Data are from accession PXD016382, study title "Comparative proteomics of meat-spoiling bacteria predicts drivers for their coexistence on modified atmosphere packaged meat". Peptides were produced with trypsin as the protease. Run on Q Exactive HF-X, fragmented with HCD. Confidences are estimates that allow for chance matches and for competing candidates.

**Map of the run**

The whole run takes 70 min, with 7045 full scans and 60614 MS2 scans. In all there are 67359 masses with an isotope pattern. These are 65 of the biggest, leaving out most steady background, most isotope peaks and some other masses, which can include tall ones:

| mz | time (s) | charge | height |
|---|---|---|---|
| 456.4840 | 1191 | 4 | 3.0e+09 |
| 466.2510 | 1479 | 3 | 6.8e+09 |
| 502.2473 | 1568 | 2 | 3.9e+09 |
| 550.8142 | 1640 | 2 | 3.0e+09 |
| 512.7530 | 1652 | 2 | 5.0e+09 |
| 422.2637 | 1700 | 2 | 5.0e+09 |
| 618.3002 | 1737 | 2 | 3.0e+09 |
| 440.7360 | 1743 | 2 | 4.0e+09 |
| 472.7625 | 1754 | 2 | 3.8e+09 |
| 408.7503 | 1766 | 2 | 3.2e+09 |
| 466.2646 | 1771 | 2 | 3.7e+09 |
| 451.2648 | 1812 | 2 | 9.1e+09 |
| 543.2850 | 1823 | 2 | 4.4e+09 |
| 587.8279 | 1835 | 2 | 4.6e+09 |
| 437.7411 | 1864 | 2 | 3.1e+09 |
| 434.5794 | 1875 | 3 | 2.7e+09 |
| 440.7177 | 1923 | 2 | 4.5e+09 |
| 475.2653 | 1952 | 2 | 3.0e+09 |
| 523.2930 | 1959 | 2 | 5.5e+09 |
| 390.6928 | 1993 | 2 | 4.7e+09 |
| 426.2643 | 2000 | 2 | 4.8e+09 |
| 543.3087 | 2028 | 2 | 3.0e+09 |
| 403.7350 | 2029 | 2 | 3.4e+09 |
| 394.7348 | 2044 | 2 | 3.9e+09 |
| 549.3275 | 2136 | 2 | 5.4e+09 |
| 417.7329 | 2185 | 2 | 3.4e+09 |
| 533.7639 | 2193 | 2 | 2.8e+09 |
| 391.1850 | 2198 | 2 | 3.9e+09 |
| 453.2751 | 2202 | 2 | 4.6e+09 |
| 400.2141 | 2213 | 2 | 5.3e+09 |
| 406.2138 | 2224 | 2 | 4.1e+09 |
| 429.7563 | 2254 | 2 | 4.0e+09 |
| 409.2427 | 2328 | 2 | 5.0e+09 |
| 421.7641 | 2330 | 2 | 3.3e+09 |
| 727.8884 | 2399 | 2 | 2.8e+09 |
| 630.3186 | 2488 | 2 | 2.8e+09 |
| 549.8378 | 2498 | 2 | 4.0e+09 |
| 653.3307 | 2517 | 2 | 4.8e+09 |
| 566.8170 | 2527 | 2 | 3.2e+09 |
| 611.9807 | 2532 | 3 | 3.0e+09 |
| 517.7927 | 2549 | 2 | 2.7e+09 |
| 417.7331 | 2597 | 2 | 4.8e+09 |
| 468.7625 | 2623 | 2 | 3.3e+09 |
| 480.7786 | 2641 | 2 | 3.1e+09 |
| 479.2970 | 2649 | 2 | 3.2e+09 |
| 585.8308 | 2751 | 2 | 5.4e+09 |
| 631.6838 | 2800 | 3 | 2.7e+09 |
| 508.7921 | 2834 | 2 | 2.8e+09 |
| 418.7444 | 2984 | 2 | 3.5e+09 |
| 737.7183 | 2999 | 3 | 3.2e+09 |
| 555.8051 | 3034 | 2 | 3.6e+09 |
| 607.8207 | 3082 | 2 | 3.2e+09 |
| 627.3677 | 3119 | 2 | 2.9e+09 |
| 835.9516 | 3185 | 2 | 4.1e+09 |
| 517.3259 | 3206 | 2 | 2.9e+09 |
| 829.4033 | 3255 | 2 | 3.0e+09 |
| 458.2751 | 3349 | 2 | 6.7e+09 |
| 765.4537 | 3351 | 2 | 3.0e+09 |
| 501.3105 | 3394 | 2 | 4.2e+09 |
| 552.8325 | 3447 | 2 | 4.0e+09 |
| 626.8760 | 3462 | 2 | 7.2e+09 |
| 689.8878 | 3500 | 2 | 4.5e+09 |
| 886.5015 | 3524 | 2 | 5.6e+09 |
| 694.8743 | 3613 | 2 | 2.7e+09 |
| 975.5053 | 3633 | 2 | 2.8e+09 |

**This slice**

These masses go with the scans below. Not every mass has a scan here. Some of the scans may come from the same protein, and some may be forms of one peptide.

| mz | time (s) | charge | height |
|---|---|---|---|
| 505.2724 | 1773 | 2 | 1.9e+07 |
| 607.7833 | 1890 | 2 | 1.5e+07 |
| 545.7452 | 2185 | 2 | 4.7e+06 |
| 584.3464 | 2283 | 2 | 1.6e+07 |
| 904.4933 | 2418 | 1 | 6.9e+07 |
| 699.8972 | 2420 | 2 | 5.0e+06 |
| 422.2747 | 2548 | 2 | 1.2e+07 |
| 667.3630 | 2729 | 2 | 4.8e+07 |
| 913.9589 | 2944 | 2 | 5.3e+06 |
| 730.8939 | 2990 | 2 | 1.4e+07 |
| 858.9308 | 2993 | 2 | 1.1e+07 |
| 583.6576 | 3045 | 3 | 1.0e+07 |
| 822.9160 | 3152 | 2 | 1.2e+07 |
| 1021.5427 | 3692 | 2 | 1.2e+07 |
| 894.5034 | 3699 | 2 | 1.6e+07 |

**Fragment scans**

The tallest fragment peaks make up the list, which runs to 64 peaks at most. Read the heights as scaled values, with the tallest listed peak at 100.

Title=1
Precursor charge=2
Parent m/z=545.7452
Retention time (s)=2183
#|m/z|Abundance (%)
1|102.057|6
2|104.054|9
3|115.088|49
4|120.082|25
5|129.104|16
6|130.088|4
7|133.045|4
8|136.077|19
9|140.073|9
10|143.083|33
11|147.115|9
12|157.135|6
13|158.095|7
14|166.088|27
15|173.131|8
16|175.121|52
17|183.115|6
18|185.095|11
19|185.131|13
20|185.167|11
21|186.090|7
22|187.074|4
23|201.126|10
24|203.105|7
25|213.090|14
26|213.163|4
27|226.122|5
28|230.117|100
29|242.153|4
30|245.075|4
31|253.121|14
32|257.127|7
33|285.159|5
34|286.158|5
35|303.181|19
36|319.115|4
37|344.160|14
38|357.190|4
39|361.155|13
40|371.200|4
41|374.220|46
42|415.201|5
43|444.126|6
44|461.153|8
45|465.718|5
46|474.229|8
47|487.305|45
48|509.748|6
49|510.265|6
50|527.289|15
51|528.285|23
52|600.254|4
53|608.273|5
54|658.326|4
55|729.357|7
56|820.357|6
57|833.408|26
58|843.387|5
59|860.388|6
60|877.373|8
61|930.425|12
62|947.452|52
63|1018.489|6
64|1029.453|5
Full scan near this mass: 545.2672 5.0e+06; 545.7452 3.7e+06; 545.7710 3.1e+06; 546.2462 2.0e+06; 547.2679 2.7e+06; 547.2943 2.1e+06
Candidate peptides:
1. ETSDNKYSF (prob. 60%)
Peak annotations:
* 102.057 = a1
* 120.082 = immonium F
* 136.077 = immonium Y
* 166.088 = y1
* 203.105 = a2
* 213.090 = b2-18
* 253.121 = y2
* 658.326 = y5
* 820.357 = b7-18
* 860.388 = y7

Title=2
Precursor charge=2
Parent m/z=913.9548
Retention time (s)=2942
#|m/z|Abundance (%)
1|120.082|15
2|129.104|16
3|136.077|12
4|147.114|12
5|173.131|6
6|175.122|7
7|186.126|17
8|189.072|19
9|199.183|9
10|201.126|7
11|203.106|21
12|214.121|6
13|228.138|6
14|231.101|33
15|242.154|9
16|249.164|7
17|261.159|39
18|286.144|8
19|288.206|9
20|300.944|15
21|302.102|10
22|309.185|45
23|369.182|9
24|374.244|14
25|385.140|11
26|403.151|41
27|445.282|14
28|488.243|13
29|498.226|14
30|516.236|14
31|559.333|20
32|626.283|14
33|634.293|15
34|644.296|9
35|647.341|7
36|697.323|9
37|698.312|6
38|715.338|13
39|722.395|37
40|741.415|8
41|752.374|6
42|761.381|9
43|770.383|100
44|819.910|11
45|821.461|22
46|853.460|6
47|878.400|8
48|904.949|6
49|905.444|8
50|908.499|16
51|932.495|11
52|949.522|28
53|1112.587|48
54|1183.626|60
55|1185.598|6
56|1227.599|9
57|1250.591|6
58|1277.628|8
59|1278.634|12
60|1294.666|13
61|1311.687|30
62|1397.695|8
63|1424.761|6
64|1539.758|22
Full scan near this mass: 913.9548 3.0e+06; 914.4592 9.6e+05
Candidate peptides:
1. TEGDLQAYQVYNAINK (prob. 90%)
Peak annotations:
* 129.104 = y1-18
* 136.077 = immonium Y
* 147.114 = y1
* 203.106 = a2
* 228.138 = internal-QV
* 231.101 = b2
* 242.154 = internal-LQ
* 261.159 = y2
* 286.144 = internal-GDL
* 302.102 = internal-EGD
* 374.244 = y3
* 385.140 = b4-18
* 403.151 = b4
* 445.282 = y4
* 488.243 = a5
* 498.226 = b5-18
* 516.236 = b5
* 626.283 = b6-18
* 644.296 = b6
* 697.323 = b7-18
* 698.312 = b7-17
* 715.338 = b7
* 722.395 = y6
* 821.461 = y7
* 878.400 = b8
* 904.949 = precursor-18^2
* 905.444 = precursor-17^2
* 932.495 = y8-17
* 949.522 = y8
* 1112.587 = y9
* 1183.626 = y10
* 1250.591 = b11-18
* 1294.666 = y11-17
* 1311.687 = y11
* 1424.761 = y12

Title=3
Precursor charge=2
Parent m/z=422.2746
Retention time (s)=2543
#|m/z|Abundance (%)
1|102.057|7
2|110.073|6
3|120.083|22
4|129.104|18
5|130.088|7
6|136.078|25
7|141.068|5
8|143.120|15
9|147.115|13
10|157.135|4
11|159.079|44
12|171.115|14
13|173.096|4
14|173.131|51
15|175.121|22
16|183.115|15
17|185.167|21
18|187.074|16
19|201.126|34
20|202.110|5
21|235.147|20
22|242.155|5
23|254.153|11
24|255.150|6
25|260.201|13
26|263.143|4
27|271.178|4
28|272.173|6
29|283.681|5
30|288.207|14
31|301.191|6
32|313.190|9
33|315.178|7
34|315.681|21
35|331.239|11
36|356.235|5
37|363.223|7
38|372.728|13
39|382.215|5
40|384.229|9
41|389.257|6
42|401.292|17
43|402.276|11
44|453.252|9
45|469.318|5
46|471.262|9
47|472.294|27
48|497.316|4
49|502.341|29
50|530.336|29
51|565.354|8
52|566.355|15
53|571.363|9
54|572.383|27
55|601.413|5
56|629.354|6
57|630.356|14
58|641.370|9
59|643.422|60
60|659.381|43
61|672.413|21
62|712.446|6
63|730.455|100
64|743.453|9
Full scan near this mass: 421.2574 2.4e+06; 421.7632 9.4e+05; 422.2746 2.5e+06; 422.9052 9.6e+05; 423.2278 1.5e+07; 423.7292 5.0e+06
Candidate peptides:
1. ISAGLAALK (prob. 99%)
Peak annotations:
* 129.104 = y1-18
* 130.088 = y1-17
* 147.115 = y1
* 173.131 = a2
* 183.115 = b2-18
* 201.126 = b2
* 242.155 = internal-AGL
* 254.153 = b3-18
* 260.201 = y2
* 313.190 = internal-AGLA
* 331.239 = y3
* 402.276 = y4
* 572.383 = y6
* 643.422 = y7
* 712.446 = y8-18
* 730.455 = y8

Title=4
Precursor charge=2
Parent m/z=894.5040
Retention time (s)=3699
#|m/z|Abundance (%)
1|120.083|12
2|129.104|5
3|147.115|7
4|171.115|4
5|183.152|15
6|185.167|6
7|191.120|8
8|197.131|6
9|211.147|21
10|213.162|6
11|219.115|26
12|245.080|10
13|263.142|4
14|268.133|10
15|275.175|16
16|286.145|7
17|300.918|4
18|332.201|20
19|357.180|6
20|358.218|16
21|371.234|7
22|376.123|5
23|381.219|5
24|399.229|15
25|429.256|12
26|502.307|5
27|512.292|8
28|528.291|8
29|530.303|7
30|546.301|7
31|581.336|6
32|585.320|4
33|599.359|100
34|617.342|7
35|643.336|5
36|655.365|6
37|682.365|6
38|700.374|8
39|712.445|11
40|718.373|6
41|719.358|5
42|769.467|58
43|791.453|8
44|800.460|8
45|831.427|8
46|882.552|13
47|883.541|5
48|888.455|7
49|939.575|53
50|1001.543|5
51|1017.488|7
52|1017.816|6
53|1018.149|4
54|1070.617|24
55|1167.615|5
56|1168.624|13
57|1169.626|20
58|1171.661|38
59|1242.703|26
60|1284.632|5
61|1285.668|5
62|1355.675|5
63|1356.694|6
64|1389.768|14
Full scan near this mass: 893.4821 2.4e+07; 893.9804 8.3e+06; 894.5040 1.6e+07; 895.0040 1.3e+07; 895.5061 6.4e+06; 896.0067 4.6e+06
Candidate peptides:
1. TSPLFATMGIGLPGGIGAK (prob. 99%)
Peak annotations:
* 120.083 = immonium F
* 129.104 = y1-18
* 147.115 = y1
* 171.115 = internal-GI
* 183.152 = internal-PL-28
* 191.120 = internal-FA-28
* 211.147 = internal-PL
* 219.115 = internal-FA
* 268.133 = b3-18
* 275.175 = y3
* 286.145 = b3
* 332.201 = internal-LFA
* 358.218 = internal-PLF
* 371.234 = y4-17
* 381.219 = b4-18
* 399.229 = b4
* 429.256 = internal-PLFA
* 502.307 = y6
* 528.291 = b5-18
* 530.303 = internal-PLFAT
* 546.301 = b5
* 599.359 = y7
* 617.342 = b6
* 700.374 = b7-18
* 712.445 = y8
* 769.467 = y9
* 791.453 = y17-18^2
* 800.460 = y17^2
* 882.552 = y10
* 939.575 = y11
* 1070.617 = y12
* 1171.661 = y13
* 1242.703 = y14
* 1389.768 = y15

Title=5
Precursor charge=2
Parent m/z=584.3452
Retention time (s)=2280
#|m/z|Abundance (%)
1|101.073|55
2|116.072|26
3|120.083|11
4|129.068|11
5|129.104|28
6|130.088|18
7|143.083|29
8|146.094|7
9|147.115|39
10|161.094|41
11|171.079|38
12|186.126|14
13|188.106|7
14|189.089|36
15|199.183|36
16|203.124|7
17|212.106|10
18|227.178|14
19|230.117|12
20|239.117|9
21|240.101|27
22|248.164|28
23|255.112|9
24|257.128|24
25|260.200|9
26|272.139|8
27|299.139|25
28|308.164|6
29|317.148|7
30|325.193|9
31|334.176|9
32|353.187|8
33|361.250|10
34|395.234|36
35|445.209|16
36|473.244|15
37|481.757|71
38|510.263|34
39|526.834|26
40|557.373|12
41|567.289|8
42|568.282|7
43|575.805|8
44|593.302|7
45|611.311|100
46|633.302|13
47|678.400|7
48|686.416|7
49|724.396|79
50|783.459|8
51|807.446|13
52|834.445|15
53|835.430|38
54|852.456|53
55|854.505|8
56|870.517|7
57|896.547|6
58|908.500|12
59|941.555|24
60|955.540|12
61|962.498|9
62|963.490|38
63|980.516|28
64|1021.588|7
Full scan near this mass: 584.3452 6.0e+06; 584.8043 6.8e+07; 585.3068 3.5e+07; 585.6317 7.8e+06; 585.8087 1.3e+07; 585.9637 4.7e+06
Candidate peptides:
1. DRPIPVETLK (prob. 90%)
Peak annotations:
* 129.104 = y1-18
* 130.088 = y1-17
* 147.115 = y1
* 255.112 = b2-17
* 260.200 = y2
* 272.139 = b2
* 361.250 = y3
* 526.834 = y9^2
* 678.400 = b6
* 686.416 = y6
* 807.446 = b7
* 908.500 = b8
* 1021.588 = b9
Likely interfering peptide: STQQITDFTK (2+, m/z 584.80): b2 189.089, y2 248.164, b3 317.148, y3 395.234, b4 445.209, y4 510.263, y5 611.311, y6 724.396, y7 852.456, y8 980.516

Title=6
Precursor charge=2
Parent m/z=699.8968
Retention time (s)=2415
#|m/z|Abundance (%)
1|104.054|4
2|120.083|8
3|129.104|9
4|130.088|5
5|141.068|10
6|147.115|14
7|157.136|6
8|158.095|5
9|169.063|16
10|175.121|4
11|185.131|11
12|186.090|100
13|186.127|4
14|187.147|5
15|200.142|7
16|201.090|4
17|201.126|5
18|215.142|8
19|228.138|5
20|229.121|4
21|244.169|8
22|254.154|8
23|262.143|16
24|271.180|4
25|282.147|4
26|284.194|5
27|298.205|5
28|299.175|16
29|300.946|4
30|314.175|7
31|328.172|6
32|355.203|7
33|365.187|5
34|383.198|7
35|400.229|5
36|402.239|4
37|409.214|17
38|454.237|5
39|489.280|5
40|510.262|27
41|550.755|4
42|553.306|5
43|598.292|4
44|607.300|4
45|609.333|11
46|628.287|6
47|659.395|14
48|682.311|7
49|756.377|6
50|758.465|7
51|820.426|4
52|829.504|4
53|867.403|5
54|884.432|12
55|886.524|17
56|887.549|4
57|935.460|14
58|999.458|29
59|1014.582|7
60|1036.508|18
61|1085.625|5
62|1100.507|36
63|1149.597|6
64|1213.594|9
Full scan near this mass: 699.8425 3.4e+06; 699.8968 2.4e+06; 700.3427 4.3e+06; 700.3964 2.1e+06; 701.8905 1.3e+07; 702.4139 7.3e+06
Candidate peptides:
1. IAEAQGAVGLTVNR (prob. 90%)
Peak annotations:
* 157.136 = a2
* 158.095 = y1-17
* 175.121 = y1
* 185.131 = b2
* 314.175 = b3
* 489.280 = y4
* 659.395 = y6
* 758.465 = y7
* 829.504 = y8
* 886.524 = y9
* 1014.582 = y10
* 1085.625 = y11

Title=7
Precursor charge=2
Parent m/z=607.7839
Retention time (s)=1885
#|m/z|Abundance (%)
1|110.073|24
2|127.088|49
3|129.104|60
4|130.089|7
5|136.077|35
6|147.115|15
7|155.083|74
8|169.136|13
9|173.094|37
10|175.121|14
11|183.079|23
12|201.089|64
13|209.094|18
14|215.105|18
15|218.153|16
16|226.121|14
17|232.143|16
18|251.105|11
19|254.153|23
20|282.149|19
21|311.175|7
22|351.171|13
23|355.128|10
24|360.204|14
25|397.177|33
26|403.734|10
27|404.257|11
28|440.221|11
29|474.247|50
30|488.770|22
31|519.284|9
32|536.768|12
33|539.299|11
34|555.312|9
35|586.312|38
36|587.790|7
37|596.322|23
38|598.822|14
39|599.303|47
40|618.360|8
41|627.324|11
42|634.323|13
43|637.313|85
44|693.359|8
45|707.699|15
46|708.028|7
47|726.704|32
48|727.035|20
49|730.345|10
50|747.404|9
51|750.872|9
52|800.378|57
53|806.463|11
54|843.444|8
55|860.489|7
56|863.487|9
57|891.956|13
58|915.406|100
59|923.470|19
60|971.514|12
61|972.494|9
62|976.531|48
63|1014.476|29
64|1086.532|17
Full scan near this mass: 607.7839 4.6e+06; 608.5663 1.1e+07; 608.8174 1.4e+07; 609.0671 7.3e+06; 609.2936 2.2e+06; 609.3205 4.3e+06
Candidate peptides:
1. EAVDYYNQGR (prob. 99%)
Peak annotations:
* 136.077 = immonium Y
* 173.094 = a2
* 175.121 = y1
* 183.079 = b2-18
* 201.089 = b2
* 232.143 = y2
* 282.149 = b3-18
* 360.204 = y3
* 397.177 = b4-18
* 474.247 = y4
* 637.313 = y5
* 800.378 = y6
* 915.406 = y7
* 1014.476 = y8

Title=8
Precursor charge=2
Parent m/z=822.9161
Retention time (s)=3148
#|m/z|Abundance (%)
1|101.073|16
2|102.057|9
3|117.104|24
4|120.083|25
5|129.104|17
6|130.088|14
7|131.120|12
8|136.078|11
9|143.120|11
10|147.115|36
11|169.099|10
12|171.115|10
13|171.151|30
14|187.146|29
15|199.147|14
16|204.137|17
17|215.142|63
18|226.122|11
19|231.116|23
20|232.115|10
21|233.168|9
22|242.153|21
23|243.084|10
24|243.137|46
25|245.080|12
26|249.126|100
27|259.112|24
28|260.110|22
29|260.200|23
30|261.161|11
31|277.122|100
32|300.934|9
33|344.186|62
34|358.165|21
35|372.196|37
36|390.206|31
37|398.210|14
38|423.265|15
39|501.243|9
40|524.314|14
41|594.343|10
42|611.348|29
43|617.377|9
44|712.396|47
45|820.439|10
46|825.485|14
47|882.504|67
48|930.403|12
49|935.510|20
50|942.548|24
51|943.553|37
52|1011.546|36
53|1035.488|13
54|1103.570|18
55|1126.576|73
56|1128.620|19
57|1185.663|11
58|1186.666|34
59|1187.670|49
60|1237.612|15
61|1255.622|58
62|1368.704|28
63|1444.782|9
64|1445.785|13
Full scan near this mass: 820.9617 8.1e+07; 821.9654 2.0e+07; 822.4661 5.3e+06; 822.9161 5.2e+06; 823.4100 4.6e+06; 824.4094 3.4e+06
Candidate peptides:
1. EFLEDEGLTSTYIK (prob. 99%)
Peak annotations:
* 102.057 = a1
* 120.083 = immonium F
* 129.104 = y1-18
* 130.088 = y1-17
* 136.078 = immonium Y
* 143.120 = internal-GL-28
* 147.115 = y1
* 171.115 = internal-GL
* 187.146 = internal-LT-28
* 215.142 = internal-LT
* 233.168 = internal-FL-28
* 243.137 = internal-LE
* 245.080 = internal-ED
* 249.126 = a2
* 259.112 = b2-18
* 260.200 = y2
* 261.161 = internal-FL
* 277.122 = b2
* 358.165 = internal-LED
* 372.196 = b3-18
* 390.206 = b3
* 423.265 = y3
* 501.243 = b4-18
* 524.314 = y4
* 611.348 = y5
* 712.396 = y6
* 825.485 = y7
* 882.504 = y8
* 1011.546 = y9
* 1126.576 = y10
* 1237.612 = y11-18
* 1255.622 = y11
* 1368.704 = y12

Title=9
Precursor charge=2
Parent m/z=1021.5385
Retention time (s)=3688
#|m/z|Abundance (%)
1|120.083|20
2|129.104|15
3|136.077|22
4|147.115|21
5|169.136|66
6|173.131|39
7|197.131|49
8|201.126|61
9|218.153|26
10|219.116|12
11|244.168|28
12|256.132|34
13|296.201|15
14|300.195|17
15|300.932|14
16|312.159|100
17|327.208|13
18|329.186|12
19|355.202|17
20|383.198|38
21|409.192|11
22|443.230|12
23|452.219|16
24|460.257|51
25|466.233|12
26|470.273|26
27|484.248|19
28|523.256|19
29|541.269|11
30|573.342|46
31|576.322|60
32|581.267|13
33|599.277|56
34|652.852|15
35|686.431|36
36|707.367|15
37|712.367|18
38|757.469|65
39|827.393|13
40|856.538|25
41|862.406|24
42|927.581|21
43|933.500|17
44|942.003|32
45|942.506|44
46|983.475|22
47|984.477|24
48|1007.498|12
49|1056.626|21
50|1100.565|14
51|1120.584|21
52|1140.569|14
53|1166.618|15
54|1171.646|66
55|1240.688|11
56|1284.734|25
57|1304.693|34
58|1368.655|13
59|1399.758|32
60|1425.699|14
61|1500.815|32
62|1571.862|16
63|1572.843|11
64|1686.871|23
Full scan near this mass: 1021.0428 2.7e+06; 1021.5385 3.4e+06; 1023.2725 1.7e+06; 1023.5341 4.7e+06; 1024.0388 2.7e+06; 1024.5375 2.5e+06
Candidate peptides:
1. SAPVDATDIDEAVALLNQAK at M+1 (prob. 99%)
Peak annotations:
* 129.104 = y1-18
* 147.115 = y1
* 201.126 = y2-17
* 218.153 = y2
* 256.132 = b3
* 312.159 = internal-PVD
* 327.208 = a4
* 329.186 = y3-17
* 355.202 = b4
* 383.198 = internal-APVD
* 443.230 = y4-17
* 452.219 = b5-18
* 460.257 = y4
* 484.248 = internal-PVDAT
* 523.256 = b6-18
* 541.269 = b6
* 573.342 = y5
* 599.277 = internal-PVDATD
* 686.431 = y6
* 757.469 = y7
* 856.538 = y8
* 927.581 = y9
* 942.003 = y18^2
* 942.506 = y18^2 iso1
* 1056.626 = y10
* 1171.646 = y11
* 1284.734 = y12
* 1399.758 = y13
* 1500.815 = y14
* 1686.871 = y16

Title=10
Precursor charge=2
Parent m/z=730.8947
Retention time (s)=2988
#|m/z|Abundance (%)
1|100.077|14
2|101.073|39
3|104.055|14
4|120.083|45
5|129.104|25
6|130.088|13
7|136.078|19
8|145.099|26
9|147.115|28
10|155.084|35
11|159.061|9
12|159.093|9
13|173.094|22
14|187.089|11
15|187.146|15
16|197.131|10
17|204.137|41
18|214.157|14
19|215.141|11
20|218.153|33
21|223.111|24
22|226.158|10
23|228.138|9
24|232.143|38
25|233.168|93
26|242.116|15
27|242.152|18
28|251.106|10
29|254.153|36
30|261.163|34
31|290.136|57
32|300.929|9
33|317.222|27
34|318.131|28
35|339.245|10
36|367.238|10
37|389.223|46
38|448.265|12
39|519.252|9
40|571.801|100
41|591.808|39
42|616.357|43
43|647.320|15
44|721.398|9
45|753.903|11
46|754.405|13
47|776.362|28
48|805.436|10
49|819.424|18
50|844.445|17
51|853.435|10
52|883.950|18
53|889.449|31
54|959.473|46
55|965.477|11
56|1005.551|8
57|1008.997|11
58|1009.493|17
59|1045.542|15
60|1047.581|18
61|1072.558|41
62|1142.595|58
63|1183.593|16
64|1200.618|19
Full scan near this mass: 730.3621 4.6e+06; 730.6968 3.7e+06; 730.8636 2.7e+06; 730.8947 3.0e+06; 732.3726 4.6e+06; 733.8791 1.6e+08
Candidate peptides:
1. FIQIDNNPAMLGK (prob. 99%)
Peak annotations:
* 101.073 = immonium Q
* 104.055 = immonium M
* 120.083 = immonium F
* 129.104 = y1-18
* 130.088 = y1-17
* 147.115 = y1
* 204.137 = y2
* 233.168 = a2
* 261.163 = b2
* 317.222 = y3
* 389.223 = b3
* 448.265 = y4
* 591.808 = y11-18^2
* 616.357 = y6
* 844.445 = y8
* 959.473 = y9
* 1072.558 = y10
* 1183.593 = y11-17
* 1200.618 = y11

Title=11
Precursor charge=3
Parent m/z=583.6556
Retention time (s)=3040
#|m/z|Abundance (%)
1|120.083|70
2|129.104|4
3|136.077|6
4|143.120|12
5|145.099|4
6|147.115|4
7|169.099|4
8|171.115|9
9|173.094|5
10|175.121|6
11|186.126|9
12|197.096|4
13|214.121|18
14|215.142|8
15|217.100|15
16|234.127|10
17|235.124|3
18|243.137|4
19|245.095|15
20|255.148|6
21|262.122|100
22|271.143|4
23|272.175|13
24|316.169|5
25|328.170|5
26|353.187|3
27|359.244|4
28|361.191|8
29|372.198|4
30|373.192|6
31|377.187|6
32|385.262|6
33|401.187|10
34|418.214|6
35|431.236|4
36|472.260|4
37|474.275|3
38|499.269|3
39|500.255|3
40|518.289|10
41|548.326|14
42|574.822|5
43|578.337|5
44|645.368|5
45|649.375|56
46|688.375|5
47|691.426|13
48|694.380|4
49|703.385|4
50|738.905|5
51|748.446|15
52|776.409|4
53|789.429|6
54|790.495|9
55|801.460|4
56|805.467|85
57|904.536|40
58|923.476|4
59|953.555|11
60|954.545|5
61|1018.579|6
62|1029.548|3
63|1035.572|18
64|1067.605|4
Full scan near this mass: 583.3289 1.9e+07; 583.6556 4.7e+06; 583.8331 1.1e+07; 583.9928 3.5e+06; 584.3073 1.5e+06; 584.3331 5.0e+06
Candidate peptides:
1. VATAEQLPHLVDDAIR at M+1 (prob. 90%)
Peak annotations:
* 143.120 = a2
* 171.115 = b2
* 175.121 = y1
* 359.244 = y3
* 474.275 = y4
* 518.289 = y9^2
* 688.375 = y6
* 694.380 = y12-18^2
* 703.385 = y12^2
* 738.905 = y13^2
* 789.429 = y14^2
* 801.460 = y7
* 1035.572 = y9

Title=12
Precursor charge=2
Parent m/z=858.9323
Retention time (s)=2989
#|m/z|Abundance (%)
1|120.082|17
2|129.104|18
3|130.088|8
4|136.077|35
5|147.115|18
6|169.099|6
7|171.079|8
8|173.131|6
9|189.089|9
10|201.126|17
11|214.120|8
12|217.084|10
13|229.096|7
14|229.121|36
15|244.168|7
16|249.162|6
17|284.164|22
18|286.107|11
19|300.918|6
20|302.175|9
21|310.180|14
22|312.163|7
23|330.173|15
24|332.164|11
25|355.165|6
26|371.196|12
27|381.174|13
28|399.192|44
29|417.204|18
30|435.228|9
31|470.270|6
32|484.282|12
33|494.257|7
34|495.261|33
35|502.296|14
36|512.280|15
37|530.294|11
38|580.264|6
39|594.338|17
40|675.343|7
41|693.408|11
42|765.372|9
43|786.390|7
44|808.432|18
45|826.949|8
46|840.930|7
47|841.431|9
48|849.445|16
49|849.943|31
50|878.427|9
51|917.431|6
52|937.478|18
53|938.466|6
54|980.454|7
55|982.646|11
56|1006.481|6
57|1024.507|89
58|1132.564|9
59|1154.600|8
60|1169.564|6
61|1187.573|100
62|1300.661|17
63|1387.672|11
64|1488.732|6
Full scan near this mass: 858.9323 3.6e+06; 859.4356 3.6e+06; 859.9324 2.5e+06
Candidate peptides:
1. LDTSLYSEDVVNAYK (prob. 99%)
Peak annotations:
* 129.104 = y1-18
* 130.088 = y1-17
* 136.077 = immonium Y
* 147.115 = y1
* 171.079 = internal-TS-18
* 189.089 = internal-TS
* 201.126 = a2
* 214.120 = internal-VN
* 217.084 = internal-DT
* 229.121 = b2
* 302.175 = a3
* 310.180 = y2
* 312.163 = b3-18
* 330.173 = b3
* 399.192 = b4-18
* 417.204 = b4
* 495.261 = y4
* 502.296 = a5
* 512.280 = b5-18
* 530.294 = b5
* 594.338 = y5
* 675.343 = b6-18
* 693.408 = y6
* 808.432 = y7
* 937.478 = y8
* 1024.507 = y9
* 1169.564 = y10-18
* 1187.573 = y10
* 1300.661 = y11
* 1488.732 = y13

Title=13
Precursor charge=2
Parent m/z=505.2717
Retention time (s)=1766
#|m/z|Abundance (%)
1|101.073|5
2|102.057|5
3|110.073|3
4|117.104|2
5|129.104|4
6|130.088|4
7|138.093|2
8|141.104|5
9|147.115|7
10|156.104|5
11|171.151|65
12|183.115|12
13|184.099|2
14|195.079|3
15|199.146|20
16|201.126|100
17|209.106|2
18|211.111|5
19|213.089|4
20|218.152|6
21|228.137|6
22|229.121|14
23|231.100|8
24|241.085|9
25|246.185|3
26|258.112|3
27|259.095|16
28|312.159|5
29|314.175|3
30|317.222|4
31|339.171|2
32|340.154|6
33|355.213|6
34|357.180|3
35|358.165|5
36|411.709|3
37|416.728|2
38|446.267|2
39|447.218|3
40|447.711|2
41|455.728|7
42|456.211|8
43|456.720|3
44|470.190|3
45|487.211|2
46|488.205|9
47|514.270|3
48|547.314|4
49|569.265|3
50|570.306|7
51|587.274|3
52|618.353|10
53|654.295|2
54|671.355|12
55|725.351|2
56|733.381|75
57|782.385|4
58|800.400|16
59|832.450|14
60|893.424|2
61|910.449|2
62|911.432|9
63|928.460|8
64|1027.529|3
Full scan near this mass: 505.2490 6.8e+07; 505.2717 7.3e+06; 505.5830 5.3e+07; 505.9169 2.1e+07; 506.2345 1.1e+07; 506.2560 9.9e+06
Candidate peptides: not identified

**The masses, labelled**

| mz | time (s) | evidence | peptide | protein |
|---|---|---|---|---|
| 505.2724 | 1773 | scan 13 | not assigned | - |
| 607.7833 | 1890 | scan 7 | EAVDYYNQGR | Pyruvate oxidase (A0ABM9V149) |
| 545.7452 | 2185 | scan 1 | ETSDNKYSF (uncertain) | Pyruvate oxidase (A0ABM9V149), if the peptide is right |
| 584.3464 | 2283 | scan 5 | DRPIPVETLK | Pyruvate oxidase (A0ABM9V149) |
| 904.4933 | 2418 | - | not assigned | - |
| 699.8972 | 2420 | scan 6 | IAEAQGAVGLTVNR | Pyruvate oxidase (A0ABM9V149) |
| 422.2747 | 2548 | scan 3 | ISAGLAALK | Pyruvate oxidase (A0ABM9V149) |
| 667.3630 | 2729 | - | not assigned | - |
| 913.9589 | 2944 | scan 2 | TEGDLQAYQVYNAINK | Pyruvate oxidase (A0ABM9V149) |
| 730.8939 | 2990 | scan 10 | FIQIDNNPAMLGK | Pyruvate oxidase (A0ABM9V149) |
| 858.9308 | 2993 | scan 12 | LDTSLYSEDVVNAYK | Pyruvate oxidase (A0ABM9V149) |
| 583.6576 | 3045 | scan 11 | VATAEQLPHLVDDAIR at M+1 | Pyruvate oxidase (A0ABM9V149) |
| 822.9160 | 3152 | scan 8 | EFLEDEGLTSTYIK | Pyruvate oxidase (A0ABM9V149) |
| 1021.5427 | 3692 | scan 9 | SAPVDATDIDEAVALLNQAK at M+1 | Pyruvate oxidase (A0ABM9V149) |
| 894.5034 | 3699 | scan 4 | TSPLFATMGIGLPGGIGAK | Pyruvate oxidase (A0ABM9V149) |

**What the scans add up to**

- Scans 2, 3, 4, 5, 6, 7, 8, 9, 10, 11 and 12: 11 peptides of Pyruvate oxidase (C122C_0656, A0ABM9V149). These scans cover residues 6-14, 135-150, 194-213, 302-314, 367-382, 415-433, 504-517, 527-536, 547-571 and 584-597 of its 606 residues. Scan 1 may belong here too.